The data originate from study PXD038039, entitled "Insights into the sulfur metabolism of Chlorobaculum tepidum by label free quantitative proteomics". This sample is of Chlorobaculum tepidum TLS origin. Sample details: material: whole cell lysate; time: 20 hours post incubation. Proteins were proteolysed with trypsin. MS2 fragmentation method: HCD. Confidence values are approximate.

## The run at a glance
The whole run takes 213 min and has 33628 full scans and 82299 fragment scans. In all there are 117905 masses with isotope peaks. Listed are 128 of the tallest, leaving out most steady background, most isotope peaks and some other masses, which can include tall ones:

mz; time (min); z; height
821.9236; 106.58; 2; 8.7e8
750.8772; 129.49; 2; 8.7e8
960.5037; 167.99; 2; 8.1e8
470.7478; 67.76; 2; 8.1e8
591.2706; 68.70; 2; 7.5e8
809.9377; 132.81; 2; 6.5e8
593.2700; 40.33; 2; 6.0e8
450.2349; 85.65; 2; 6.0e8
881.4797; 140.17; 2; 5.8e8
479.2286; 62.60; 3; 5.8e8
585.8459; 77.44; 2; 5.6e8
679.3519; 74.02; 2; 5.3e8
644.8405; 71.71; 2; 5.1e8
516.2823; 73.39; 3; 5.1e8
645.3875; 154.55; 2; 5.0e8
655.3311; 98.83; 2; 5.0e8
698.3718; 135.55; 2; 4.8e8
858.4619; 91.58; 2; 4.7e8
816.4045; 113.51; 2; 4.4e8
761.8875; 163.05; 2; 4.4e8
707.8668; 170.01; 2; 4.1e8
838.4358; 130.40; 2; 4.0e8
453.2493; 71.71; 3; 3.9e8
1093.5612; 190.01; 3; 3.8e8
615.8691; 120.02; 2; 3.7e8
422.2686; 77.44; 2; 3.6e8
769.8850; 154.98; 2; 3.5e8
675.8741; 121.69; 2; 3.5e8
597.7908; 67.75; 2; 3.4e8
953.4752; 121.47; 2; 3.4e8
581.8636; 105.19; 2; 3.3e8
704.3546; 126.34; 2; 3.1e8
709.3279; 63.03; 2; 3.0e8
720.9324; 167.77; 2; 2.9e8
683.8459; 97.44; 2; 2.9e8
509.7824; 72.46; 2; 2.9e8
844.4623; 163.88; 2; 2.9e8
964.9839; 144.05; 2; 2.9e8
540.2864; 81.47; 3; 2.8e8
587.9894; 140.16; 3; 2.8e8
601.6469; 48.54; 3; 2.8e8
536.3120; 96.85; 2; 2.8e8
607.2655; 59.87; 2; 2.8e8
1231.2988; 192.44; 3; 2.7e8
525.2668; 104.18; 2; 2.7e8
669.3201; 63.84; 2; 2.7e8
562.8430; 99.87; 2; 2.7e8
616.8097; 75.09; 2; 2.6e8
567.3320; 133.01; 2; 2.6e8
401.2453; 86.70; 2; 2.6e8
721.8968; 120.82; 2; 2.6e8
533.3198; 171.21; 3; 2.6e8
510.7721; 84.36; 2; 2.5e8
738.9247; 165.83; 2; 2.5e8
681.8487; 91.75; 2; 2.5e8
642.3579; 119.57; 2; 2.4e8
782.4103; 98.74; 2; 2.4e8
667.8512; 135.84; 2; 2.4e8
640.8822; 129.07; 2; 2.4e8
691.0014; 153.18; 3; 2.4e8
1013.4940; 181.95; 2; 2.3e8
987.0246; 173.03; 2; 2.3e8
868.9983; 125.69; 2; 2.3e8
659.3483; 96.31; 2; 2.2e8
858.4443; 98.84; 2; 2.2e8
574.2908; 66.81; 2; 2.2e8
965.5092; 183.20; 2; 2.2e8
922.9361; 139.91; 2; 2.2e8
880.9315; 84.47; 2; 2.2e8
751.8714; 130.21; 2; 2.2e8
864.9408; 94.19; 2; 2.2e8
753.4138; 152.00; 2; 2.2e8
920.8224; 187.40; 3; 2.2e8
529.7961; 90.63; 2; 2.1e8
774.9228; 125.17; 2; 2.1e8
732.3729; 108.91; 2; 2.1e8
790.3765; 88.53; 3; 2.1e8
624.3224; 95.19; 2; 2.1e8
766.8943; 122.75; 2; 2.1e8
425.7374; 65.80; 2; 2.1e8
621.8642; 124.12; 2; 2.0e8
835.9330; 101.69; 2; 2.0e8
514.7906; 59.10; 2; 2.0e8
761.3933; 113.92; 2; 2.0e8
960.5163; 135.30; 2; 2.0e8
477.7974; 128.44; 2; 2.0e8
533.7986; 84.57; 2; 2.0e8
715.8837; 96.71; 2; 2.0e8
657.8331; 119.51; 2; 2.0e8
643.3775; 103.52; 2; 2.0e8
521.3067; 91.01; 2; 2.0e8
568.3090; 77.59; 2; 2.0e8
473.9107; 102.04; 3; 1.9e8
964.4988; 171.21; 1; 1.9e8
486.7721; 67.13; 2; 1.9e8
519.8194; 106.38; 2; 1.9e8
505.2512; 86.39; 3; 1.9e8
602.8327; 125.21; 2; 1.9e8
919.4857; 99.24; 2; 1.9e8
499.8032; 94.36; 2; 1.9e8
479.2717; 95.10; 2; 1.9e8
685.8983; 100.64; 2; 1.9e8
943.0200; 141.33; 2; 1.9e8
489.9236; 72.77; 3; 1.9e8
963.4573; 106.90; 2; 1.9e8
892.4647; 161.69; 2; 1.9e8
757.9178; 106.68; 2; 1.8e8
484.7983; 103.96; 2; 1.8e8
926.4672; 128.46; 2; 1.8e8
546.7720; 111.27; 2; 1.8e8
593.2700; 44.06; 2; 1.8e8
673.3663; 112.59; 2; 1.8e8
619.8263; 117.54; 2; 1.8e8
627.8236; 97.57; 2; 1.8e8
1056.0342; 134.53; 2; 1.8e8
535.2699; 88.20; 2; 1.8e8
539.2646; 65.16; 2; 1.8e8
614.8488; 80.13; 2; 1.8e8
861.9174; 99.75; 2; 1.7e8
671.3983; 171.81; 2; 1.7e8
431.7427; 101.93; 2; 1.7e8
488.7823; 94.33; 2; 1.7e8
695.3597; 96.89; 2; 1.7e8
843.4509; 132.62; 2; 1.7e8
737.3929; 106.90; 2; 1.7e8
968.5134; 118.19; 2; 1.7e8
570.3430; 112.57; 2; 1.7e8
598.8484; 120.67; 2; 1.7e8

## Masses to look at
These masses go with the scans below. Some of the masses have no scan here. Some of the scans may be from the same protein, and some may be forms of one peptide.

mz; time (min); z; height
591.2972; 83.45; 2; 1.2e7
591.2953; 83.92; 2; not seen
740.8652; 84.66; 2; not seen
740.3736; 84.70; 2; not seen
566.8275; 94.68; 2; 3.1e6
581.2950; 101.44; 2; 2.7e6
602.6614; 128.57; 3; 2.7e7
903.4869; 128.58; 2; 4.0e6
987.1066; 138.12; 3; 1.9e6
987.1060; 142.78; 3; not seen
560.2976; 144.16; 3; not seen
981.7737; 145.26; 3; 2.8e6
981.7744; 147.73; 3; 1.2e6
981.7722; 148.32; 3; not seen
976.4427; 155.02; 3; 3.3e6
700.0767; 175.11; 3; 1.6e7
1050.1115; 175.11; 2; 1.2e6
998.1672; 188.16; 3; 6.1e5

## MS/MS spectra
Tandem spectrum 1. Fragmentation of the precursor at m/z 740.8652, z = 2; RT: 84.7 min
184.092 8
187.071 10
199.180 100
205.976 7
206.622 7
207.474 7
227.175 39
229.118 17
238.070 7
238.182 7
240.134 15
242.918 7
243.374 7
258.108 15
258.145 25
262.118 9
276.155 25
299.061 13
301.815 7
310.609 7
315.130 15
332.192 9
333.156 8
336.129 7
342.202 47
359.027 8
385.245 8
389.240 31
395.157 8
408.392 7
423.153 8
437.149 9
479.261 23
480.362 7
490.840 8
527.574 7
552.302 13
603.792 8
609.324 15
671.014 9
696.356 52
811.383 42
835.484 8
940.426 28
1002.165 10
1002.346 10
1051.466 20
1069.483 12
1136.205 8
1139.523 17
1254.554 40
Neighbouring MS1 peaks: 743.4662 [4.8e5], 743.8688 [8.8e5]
Identified fragments:
mz,ion
276.155,y_2+ +EK
389.240,y_3+ +L
552.302,y_4+ +Y
609.324,y_5+ +G
696.356,y_6+ +S
811.383,y_7+ +N(deam)
940.426,y_8+ +E
1139.523,y_10+ +AQ
1254.554,y_11+ +D
227.175,b_2+ +LL
342.202,b_3+ +D
258.145,y_2-H2O+
1051.466,y_9-NH3+
199.180,a_2+
187.071,int DA
229.118,int LD
258.108,int QE
315.130,int DAQ
423.153,int N(deam)SGY
Rank 1: LLDAQEN(deam)SGYLEK
Chance of being right: 0.99
Competing matches: nothing close

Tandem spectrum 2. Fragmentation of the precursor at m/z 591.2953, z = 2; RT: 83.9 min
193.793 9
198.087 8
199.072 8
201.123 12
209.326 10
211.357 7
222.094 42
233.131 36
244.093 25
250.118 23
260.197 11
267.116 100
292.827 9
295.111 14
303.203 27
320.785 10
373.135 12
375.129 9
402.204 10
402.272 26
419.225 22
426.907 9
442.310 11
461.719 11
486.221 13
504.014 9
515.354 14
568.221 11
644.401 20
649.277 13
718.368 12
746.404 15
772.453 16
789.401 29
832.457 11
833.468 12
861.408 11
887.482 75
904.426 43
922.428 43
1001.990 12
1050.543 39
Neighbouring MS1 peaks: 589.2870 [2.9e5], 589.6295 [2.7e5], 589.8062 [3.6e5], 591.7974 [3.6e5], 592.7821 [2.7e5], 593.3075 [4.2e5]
Identified fragments:
mz,ion
303.203,y_3+ +GVK
402.272,y_4+ +V
515.354,y_5+ +I
644.401,y_6+ +E
772.453,y_7+ +Q
887.482,y_8+ +D
1050.543,y_9+ +Y
295.111,b_2+ +MY
267.116,a_2+
373.135,int DQE
486.221,int DQEI
Rank 1: MYDQEIVGVK
Chance of being right: 0.99
Competing matches: nothing close

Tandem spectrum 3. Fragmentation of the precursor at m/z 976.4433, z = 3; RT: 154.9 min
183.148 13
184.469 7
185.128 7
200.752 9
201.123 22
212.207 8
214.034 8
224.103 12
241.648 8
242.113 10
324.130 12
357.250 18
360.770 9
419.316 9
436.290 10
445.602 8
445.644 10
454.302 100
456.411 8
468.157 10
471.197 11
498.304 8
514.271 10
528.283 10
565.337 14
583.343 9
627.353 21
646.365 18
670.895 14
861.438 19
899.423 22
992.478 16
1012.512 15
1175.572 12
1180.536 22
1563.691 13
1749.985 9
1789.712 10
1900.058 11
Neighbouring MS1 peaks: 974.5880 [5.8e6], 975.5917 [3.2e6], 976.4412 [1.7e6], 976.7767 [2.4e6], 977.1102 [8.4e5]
Identified fragments:
mz,ion
357.250,y_3+ +PIK
454.302,y_4+ +P
583.343,y_5+ +E
861.438,y_7+ +YD
992.478,y_8+ +M
1180.536,y_10+ +GM
201.123,b_2+ +SL
899.423,b_8+
1012.512,b_9+ +I
1175.572,b_10+ +Y
1563.691,b_14+
436.290,y_4-H2O+
565.337,y_5-H2O+
224.103,int PSG-H2O
242.113,int PSG
324.130,int AHD
471.197,int FAHD
Rank 1: SLEVFAHDIYGDTDPSGMMYDEPPIK
Chance of being right: 0.90
Competing matches: nothing close

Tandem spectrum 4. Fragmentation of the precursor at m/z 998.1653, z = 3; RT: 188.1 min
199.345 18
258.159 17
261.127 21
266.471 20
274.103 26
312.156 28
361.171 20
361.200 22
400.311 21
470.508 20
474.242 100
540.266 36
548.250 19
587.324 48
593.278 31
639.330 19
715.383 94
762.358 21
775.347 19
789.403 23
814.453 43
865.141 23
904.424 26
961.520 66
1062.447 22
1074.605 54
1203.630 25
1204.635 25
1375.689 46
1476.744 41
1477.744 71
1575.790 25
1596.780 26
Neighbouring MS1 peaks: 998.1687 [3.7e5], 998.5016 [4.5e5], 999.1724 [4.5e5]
Identified fragments:
mz,ion
474.242,y_4+
587.324,y_5+ +I
715.383,y_6+ +Q
814.453,y_7+ +V
961.520,y_8+ +F
1074.605,y_9+ +L
1375.689,y_12+ +GDE
1476.744,y_13+ +T
261.127,b_2+ +LM(ox)
593.278,b_5+ +FAN
789.403,b_7+ +PV
904.424,b_8+ +D
274.103,int TGD
312.156,int PVD
540.266,int PVDID
639.330,int PVDIDV
1477.744,y_13+ isotope
Rank 1: LM(ox)FANPVDIDVWVTGDELFVQIGNQR
Chance of being right: 0.99
Competing matches: nothing close

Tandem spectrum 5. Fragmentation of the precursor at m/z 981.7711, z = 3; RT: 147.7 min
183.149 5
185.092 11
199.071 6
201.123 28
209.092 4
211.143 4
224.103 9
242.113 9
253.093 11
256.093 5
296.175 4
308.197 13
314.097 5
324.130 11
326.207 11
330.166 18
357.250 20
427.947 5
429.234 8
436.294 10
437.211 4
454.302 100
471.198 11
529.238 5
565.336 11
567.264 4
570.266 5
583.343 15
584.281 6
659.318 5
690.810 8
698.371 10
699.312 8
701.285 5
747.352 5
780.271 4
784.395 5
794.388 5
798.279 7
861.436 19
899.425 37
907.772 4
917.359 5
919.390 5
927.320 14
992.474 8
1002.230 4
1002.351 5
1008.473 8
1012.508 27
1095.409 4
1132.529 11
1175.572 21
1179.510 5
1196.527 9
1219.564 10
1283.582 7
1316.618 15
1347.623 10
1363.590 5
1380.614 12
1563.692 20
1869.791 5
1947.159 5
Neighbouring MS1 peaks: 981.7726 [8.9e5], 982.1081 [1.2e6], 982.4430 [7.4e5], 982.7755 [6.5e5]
Relative to scan 3, the neutral mass is about 15.98 Da heavier. The peaks in common include that scan's b_9+, b_10+, b_14+, y_3+, y_4+, y_5+, y_7+ and y_8+. Moved by the same mass: scan 3's y_10+ to 1196.527.
Identified fragments:
mz,ion
357.250,y_3+ +PIK
454.302,y_4+ +P
583.343,y_5+ +E
698.371,y_6+ +D
861.436,y_7+ +Y
992.474,y_8+ +M
1196.527,y_10+ +GM(ox)
1380.614,y_12+ +PS
690.810,y_12++
201.123,b_2+ +SL
330.166,b_3+ +E
429.234,b_4+ +V
784.395,b_7+ +FAH
899.425,b_8+ +D
1012.508,b_9+ +I
1175.572,b_10+ +Y
1347.623,b_12+ +GD
1563.692,b_14+ +TD
436.294,y_4-H2O+
565.336,y_5-H2O+
1132.529,y_10-CH4SO+
1179.510,y_10-NH3+
1219.564,y_11-CH4SO+
1316.618,y_12-CH4SO+
1363.590,y_12-NH3+
183.149,int PI-CO
185.092,int PS
211.143,int PI
224.103,int PSG-H2O
242.113,int PSG
253.093,int HD
308.197,int PPI
324.130,int AHD
437.211,int AHDI
471.198,int FAHD
529.238,int HDIY
Rank 1: SLEVFAHDIYGDTDPSGM(ox)MYDEPPIK
Chance of being right: 0.60
Competing matches: SLEVFAHDIYGDTDPSGMM(ox)YDEPPIK - 0.40

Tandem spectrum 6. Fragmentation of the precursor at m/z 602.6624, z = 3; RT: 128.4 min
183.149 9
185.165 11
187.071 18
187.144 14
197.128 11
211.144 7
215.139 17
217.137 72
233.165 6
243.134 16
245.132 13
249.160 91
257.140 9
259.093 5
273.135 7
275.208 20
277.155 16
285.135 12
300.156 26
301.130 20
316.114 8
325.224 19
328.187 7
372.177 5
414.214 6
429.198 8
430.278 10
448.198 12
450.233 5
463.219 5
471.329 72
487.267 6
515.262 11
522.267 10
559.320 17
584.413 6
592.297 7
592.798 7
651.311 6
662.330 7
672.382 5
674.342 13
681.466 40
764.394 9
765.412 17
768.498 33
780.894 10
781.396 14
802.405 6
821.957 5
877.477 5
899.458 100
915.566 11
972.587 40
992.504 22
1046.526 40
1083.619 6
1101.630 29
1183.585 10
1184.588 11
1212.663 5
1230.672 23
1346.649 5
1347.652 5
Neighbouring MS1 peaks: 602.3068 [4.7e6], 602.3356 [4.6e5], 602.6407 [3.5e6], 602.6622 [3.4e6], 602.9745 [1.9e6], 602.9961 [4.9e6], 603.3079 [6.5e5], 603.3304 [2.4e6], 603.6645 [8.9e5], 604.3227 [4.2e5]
Identified fragments:
mz,ion
275.208,y_2+ +KK
471.329,y_4+ +PV
584.413,y_5+ +L
681.466,y_6+ +P
768.498,y_7+ +S
915.566,y_8+ +F
972.587,y_9+ +G
1101.630,y_10+ +E
1230.672,y_11+ +E
672.382,y_12++ +I
765.412,y_14++ +GE
821.957,y_15++ +L
277.155,b_2+ +YL
463.219,b_4+ +GE
1083.619,y_10-H2O+
1212.663,y_11-H2O+
249.160,a_2+
300.156,int LGE
316.114,int EEG
325.224,int PVK
372.177,int EIE
429.198,int GEIE
Rank 1: YLGEIEEGFSPLPVKK
Chance of being right: 0.99
Competing matches: nothing close
Probably mixed in: MLTIYHFPQDEAALR, charge 3, m/z 602.31; its peaks: b_2+ 245.132, y_4+ 430.278, y_5+ 559.320, y_6+ 674.342, y_7+ 802.405, y_8+ 899.458, y_9+ 1046.526, y_10+ 1183.585, y_11+ 1346.649

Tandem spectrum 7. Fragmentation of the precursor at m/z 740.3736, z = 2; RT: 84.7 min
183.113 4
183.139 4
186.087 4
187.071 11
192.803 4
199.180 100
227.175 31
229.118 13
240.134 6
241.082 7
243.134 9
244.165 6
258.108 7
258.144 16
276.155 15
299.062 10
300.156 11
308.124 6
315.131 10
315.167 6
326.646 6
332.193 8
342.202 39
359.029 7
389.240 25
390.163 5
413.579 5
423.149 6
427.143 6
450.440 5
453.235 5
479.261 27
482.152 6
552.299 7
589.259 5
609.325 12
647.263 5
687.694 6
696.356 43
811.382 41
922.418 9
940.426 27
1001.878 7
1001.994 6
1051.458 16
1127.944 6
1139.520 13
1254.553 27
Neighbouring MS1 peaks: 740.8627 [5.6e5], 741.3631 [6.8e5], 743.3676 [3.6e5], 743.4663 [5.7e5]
Against scan 1, the neutral mass is about 0.98 Da lighter. Recurring here: scan 1's b_2+, b_3+, y_2+, y_3+, y_4+, y_5+ and y_6+.
Identified fragments:
mz,ion
276.155,y_2+ +EK
389.240,y_3+ +L
552.299,y_4+ +Y
609.325,y_5+ +G
696.356,y_6+ +S
227.175,b_2+ +LL
342.202,b_3+ +D
258.144,y_2-H2O+
922.418,y_8-NH3+
199.180,a_2+
187.071,int DA
229.118,int LD
243.134,int LE
258.108,int QE
300.156,int LDA
308.124,int SGY
315.131,int DAQ
Rank 1: LLDAQENSGYLEK
Chance of being right: 0.99
Competing matches: nothing close

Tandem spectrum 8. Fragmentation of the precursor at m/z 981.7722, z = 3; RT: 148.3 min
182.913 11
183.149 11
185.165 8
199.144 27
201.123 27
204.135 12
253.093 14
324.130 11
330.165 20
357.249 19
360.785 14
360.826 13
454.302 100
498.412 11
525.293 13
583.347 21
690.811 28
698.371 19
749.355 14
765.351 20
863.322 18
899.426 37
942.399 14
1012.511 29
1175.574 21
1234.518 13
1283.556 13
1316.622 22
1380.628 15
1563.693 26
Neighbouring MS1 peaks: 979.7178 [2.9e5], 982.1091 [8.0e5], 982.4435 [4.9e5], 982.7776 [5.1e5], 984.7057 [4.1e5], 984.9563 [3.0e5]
Compared with scan 3, the neutral mass is about 15.99 Da heavier. Shared peaks include scan 3's b_2+, b_8+, b_9+, b_10+, b_14+, y_3+, y_4+ and y_5+.
Identified fragments:
mz,ion
357.249,y_3+ +PIK
454.302,y_4+ +P
583.347,y_5+ +E
698.371,y_6+ +D
1283.556,y_11+
690.811,y_12++ +P
201.123,b_2+ +SL
330.165,b_3+ +E
899.426,b_8+
1012.511,b_9+ +I
1175.574,b_10+ +Y
1563.693,b_14+
1316.622,y_12-CH4SO+
253.093,int HD
324.130,int AHD
Rank 1: SLEVFAHDIYGDTDPSGM(ox)MYDEPPIK
Chance of being right: 0.50
Competing matches: SLEVFAHDIYGDTDPSGMM(ox)YDEPPIK - 0.35

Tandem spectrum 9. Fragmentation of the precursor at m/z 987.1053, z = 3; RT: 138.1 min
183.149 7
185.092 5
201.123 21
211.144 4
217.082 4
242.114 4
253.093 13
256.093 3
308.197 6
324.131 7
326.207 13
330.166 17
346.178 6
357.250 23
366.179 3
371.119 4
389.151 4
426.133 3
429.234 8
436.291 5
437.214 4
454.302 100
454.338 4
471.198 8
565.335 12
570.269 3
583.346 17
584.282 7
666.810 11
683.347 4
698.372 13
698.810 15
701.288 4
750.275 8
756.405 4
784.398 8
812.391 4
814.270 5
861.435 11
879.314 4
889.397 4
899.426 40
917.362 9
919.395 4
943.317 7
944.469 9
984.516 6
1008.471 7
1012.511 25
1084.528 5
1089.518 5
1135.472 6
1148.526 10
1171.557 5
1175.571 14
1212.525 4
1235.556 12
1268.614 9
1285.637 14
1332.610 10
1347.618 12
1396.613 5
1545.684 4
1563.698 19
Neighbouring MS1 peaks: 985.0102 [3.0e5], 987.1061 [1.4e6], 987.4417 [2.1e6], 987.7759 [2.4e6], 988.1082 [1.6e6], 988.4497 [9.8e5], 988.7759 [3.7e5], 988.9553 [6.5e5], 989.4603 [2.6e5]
Compared with scan 3, this peptide measures about 31.99 Da heavier. Recurring here: scan 3's b_8+, b_9+, b_10+, b_14+, y_3+, y_4+, y_5+ and y_7+. Shifted by that mass: scan 3's y_10+ to 1212.525.
Identified fragments:
mz,ion
357.250,y_3+ +PIK
454.302,y_4+ +P
583.346,y_5+ +E
698.372,y_6+ +D
861.435,y_7+ +Y
1008.471,y_8+ +M(ox)
1212.525,y_10+ +GM(ox)
1396.613,y_12+ +PS
698.810,y_12++
201.123,b_2+ +SL
330.166,b_3+ +E
429.234,b_4+ +V
784.398,b_7+ +FAH
899.426,b_8+ +D
1012.511,b_9+ +I
1175.571,b_10+ +Y
1347.618,b_12+ +GD
1563.698,b_14+ +TD
436.291,y_4-H2O+
565.335,y_5-H2O+
944.469,y_8-CH4SO+
1148.526,y_10-CH4SO+
1235.556,y_11-CH4SO+
1332.610,y_12-CH4SO+
666.810,y_12-CH4SO++
1545.684,b_14-H2O+
756.405,a_7+
984.516,a_9+
183.149,int PI-CO
185.092,int PS
211.144,int PI
217.082,int DT
242.114,int PSG
253.093,int HD
308.197,int PPI
324.131,int AHD
366.179,int HDI
389.151,int PSGM(ox)
426.133,int M(ox)YD
437.214,int AHDI
471.198,int FAHD
Rank 1: SLEVFAHDIYGDTDPSGM(ox)M(ox)YDEPPIK
Chance of being right: 0.99
Competing matches: nothing close

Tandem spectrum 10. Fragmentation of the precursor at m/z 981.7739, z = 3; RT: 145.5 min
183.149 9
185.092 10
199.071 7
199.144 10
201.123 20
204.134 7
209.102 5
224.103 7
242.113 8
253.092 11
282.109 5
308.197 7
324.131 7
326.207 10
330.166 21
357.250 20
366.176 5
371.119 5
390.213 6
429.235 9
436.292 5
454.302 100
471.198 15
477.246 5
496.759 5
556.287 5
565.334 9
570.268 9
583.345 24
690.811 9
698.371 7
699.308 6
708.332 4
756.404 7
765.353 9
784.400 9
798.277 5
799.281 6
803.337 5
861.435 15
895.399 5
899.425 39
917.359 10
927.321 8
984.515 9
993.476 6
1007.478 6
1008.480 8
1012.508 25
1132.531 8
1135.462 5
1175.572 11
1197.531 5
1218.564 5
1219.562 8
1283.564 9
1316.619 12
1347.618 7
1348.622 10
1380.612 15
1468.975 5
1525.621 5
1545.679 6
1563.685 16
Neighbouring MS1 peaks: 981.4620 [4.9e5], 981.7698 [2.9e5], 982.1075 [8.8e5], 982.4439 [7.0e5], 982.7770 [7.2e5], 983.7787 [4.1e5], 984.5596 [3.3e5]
Against scan 9, the neutral mass is about 15.99 Da lighter. Recurring here: that scan's b_10+, b_12+, b_14+, y_3+, y_4+, y_5+, y_6+ and y_7+. Shifted by that mass, divided by the ion's charge: that scan's y_12+ to 1380.612, y_12++ to 690.811.
Identified fragments:
mz,ion
357.250,y_3+ +PIK
454.302,y_4+ +P
583.345,y_5+ +E
698.371,y_6+ +D
861.435,y_7+ +Y
1283.564,y_11+
1380.612,y_12+ +P
690.811,y_12++
201.123,b_2+ +SL
330.166,b_3+ +E
429.235,b_4+ +V
784.400,b_7+ +FAH
899.425,b_8+ +D
1012.508,b_9+ +I
1175.572,b_10+ +Y
1347.618,b_12+ +GD
1563.685,b_14+ +TD
436.292,y_4-H2O+
565.334,y_5-H2O+
1132.531,y_10-CH4SO+
1219.562,y_11-CH4SO+
1316.619,y_12-CH4SO+
1545.679,b_14-H2O+
756.404,a_7+
984.515,a_9+
185.092,int PS
209.102,int AH
224.103,int PSG-H2O
242.113,int PSG
253.092,int HD
308.197,int PPI
324.131,int AHD
366.176,int HDI
471.198,int FAHD
1348.622,b_12+ isotope
Rank 1: SLEVFAHDIYGDTDPSGMM(ox)YDEPPIK
Chance of being right: 0.85
Competing matches: SLEVFAHDIYGDTDPSGM(ox)MYDEPPIK - 0.15

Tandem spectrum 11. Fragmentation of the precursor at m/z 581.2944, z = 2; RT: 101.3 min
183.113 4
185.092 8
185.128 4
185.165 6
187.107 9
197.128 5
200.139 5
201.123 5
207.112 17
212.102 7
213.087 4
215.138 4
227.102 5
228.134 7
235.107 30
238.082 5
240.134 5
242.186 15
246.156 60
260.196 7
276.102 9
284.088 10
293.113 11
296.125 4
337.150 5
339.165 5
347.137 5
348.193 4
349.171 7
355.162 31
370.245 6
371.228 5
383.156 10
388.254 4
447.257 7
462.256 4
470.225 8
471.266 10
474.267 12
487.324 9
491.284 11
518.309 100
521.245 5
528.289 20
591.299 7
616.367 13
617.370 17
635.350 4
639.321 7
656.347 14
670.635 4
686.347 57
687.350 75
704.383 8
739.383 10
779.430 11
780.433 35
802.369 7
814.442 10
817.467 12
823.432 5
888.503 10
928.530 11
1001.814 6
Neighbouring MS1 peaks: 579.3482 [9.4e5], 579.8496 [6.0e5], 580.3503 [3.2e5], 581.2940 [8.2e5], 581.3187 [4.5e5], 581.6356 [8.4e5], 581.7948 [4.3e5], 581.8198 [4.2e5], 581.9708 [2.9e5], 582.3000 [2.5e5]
Identified fragments:
mz,ion
260.196,y_2+ +LK
388.254,y_3+ +Q
487.324,y_4+ +V
616.367,y_5+ +E
779.430,y_6+ +Y
284.088,b_3+ +(pyro)-QGD
383.156,b_4+ +V
242.186,y_2-H2O+
370.245,y_3-H2O+
371.228,y_3-NH3+
355.162,a_4+
Rank 1: (pyro)-QGDVYEVQLK
Chance of being right: 0.90
Competing matches: nothing close

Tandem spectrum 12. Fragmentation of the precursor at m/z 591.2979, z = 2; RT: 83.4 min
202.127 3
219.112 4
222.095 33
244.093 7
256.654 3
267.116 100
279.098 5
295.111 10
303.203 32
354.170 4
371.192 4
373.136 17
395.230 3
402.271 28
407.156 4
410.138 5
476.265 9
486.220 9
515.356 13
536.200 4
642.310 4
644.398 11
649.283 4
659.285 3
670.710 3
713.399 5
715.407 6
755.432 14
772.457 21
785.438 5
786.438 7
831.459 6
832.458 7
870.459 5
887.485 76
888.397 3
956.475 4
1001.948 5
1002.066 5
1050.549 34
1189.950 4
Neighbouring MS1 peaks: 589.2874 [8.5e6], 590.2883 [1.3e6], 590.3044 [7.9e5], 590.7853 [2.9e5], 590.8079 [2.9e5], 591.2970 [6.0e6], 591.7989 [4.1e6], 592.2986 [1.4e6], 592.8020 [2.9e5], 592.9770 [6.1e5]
Same precursor as scan 2. Shared peaks include scan 2's b_2+, y_3+, y_4+, y_5+, y_6+, y_7+, y_8+ and y_9+.
Identified fragments:
mz,ion
303.203,y_3+ +GVK
402.271,y_4+ +V
515.356,y_5+ +I
644.398,y_6+ +E
772.457,y_7+ +Q
887.485,y_8+ +D
1050.549,y_9+ +Y
295.111,b_2+ +MY
410.138,b_3+ +D
755.432,y_7-NH3+
870.459,y_8-NH3+
267.116,a_2+
244.093,int DQ
279.098,int YD
371.192,int QEI
373.136,int DQE
407.156,int YDQ
486.220,int DQEI
536.200,int YDQE
Rank 1: MYDQEIVGVK
Chance of being right: 0.99
Competing matches: nothing close

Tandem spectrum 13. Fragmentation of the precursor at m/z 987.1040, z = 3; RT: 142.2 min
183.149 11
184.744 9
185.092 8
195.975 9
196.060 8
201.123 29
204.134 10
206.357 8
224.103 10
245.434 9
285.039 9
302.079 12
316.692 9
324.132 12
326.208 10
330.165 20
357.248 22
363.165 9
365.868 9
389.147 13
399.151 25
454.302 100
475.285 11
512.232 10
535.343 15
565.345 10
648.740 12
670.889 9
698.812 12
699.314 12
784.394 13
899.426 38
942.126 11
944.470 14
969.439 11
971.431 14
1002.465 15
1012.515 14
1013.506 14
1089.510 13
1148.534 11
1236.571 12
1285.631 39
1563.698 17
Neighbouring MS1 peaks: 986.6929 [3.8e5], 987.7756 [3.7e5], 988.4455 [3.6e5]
The same precursor as scan 9, but 4 min later. Recurring here: scan 9's b_3+, b_7+, b_8+, b_9+, b_14+, y_3+, y_4+ and y_12++.
Identified fragments:
mz,ion
357.248,y_3+ +PIK
454.302,y_4+ +P
698.812,y_12++
201.123,b_2+ +SL
330.165,b_3+ +E
784.394,b_7+
899.426,b_8+ +D
1012.515,b_9+ +I
1563.698,b_14+
944.470,y_8-CH4SO+
1148.534,y_10-CH4SO+
185.092,int PS
324.132,int AHD
389.147,int PSGM(ox)
699.314,y_12++ isotope
Rank 1: SLEVFAHDIYGDTDPSGM(ox)M(ox)YDEPPIK
Chance of being right: 0.90
Competing matches: nothing close

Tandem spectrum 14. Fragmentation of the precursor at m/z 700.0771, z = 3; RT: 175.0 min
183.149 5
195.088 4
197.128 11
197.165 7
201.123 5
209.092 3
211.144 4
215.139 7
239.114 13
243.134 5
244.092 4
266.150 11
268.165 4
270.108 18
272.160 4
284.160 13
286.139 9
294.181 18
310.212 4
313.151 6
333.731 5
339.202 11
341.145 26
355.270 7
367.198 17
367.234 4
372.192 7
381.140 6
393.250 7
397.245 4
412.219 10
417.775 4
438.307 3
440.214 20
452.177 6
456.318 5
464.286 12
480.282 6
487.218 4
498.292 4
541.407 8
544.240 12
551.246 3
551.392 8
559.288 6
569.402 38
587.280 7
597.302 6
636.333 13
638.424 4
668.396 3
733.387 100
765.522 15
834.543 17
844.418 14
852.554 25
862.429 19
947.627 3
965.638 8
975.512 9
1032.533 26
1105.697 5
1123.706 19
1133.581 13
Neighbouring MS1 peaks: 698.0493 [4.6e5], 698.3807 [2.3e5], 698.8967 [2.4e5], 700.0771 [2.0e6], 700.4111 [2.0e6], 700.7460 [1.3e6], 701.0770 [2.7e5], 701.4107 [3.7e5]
Identified fragments:
mz,ion
294.181,y_2+ +FK
393.250,y_3+ +V
197.128,y_3++
464.286,y_4+ +A
636.333,y_6+ +GD
733.387,y_7+ +P
367.198,y_7++
862.429,y_8+ +E
975.512,y_9+ +L
1032.533,y_10+ +G
1133.581,y_11+ +T
355.270,b_3+ +KII
456.318,b_4+ +T
569.402,b_5+ +L
333.731,b_6++ +P
765.522,b_7+ +V
852.554,b_8+ +S
965.638,b_9+ +L
1123.706,b_11+ +TG
844.418,y_8-H2O+
438.307,b_4-H2O+
551.392,b_5-H2O+
834.543,b_8-H2O+
417.775,b_8-H2O++
947.627,b_9-H2O+
1105.697,b_11-H2O+
541.407,a_5+
183.149,int LP-CO
201.123,int SL
211.144,int LP
215.139,int IT
243.134,int LE
244.092,int GDA
266.150,int PVS-H2O
270.108,int PGD
272.160,int LTG
284.160,int PVS
286.139,int DAV
310.212,int LPV
341.145,int PGDA
397.245,int LPVS
440.214,int PGDAV
498.292,int PVSLT
587.280,int PGDAVF
Rank 1: KIITLPVSLTGLEPGDAVFK
Chance of being right: 0.99
Competing matches: nothing close

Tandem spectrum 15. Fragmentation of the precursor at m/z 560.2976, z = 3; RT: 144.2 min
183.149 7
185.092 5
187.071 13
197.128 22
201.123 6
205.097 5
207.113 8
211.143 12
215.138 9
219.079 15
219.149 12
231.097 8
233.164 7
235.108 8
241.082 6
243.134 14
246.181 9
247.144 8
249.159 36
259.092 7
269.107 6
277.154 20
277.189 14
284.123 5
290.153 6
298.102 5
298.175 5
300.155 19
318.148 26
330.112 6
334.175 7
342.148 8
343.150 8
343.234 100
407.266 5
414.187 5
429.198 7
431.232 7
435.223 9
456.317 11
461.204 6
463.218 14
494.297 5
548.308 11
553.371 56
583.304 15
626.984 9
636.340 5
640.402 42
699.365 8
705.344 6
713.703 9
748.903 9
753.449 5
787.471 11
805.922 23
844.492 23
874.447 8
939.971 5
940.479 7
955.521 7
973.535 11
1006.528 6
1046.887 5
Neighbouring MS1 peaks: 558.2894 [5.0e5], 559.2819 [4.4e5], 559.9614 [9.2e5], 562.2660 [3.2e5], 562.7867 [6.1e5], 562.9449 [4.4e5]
Identified fragments:
mz,ion
246.181,y_2+ +VK
343.234,y_3+ +P
456.317,y_4+ +L
553.371,y_5+ +P
277.189,y_5++
640.402,y_6+ +S
787.471,y_7+ +F
844.492,y_8+ +G
973.535,y_9+ +E
277.154,b_2+ +YL
334.175,b_3+ +G
463.218,b_4+ +E
705.344,b_6+ +IE
955.521,y_9-H2O+
748.903,y_14-H2O++
249.159,a_2+
435.223,a_4+
183.149,int PL-CO
185.092,int SP
187.071,int GE
197.128,int PV
205.097,int GF
207.113,int FS-CO
211.143,int PL
215.138,int EI-CO
231.097,int EE-CO
235.108,int FS
241.082,int EE-H2O
243.134,int EI
259.092,int EE
298.175,int SPL
300.155,int LGE
407.266,int PLPV
429.198,int GEIE
Rank 1: YLGEIEEGFSPLPVK isolated at M+1
Chance of being right: 0.99
Competing matches: nothing close

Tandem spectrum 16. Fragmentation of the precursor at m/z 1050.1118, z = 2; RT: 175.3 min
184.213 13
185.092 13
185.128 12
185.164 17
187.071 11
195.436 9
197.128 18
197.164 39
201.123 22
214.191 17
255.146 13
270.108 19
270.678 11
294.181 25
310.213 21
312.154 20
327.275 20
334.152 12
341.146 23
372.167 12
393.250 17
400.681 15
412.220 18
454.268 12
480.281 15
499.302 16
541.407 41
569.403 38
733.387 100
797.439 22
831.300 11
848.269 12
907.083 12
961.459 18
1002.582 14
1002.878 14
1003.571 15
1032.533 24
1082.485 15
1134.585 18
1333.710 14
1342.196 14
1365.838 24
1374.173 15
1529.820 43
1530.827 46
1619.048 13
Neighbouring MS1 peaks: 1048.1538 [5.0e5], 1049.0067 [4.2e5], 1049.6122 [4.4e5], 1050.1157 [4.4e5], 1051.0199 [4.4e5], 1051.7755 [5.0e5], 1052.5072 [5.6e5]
Identified fragments:
mz,ion
294.181,y_2+ +FK
393.250,y_3+ +V
733.387,y_7+
1032.533,y_10+ +GLE
1333.710,y_13+ +SLT
1529.820,y_15+ +PV
569.403,b_5+
1365.838,b_13+
214.191,a_2+
327.275,a_3+
541.407,a_5+
270.108,int PGD
310.213,int LPV
341.146,int PGDA
1530.827,y_15+ isotope
Rank 1: KIITLPVSLTGLEPGDAVFK isolated at M+1
Chance of being right: 0.90
Competing matches: nothing close

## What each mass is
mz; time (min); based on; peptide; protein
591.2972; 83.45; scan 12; MYDQEIVGVK; CT1945
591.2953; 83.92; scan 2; MYDQEIVGVK; CT1945
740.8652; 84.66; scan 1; LLDAQEN(deam)SGYLEK; CT1945
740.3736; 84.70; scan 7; LLDAQENSGYLEK; CT1945
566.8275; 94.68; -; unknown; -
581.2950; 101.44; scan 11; (pyro)-QGDVYEVQLK; CT1945
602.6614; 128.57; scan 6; YLGEIEEGFSPLPVKK; CT1945
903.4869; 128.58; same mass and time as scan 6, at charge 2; YLGEIEEGFSPLPVKK; CT1945
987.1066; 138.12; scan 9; SLEVFAHDIYGDTDPSGM(ox)M(ox)YDEPPIK; CT1945
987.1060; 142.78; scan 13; SLEVFAHDIYGDTDPSGM(ox)M(ox)YDEPPIK; CT1945
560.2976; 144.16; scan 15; YLGEIEEGFSPLPVK isolated at M+1; CT1945
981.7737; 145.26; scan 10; SLEVFAHDIYGDTDPSGMM(ox)YDEPPIK (site uncertain); CT1945
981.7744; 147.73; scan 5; SLEVFAHDIYGDTDPSGM(ox)MYDEPPIK (site uncertain); CT1945
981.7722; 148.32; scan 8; SLEVFAHDIYGDTDPSGM(ox)MYDEPPIK (site uncertain); CT1945
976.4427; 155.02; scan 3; SLEVFAHDIYGDTDPSGMMYDEPPIK; CT1945
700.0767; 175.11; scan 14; KIITLPVSLTGLEPGDAVFK; CT1945
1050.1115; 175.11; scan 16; KIITLPVSLTGLEPGDAVFK isolated at M+1; CT1945
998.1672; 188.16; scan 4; LM(ox)FANPVDIDVWVTGDELFVQIGNQR; CT1945

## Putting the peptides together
- Scans 1, 2, 3, 4, 5, 6, 7, 8, 9, 10, 11, 12, 13, 14, 15 and 16: 8 peptides of Putative arsenical pump-driving ATPase (CT1945, Q46366). These scans cover residues 248-260, 268-283, 286-321 and 325-380 of its 405 residues.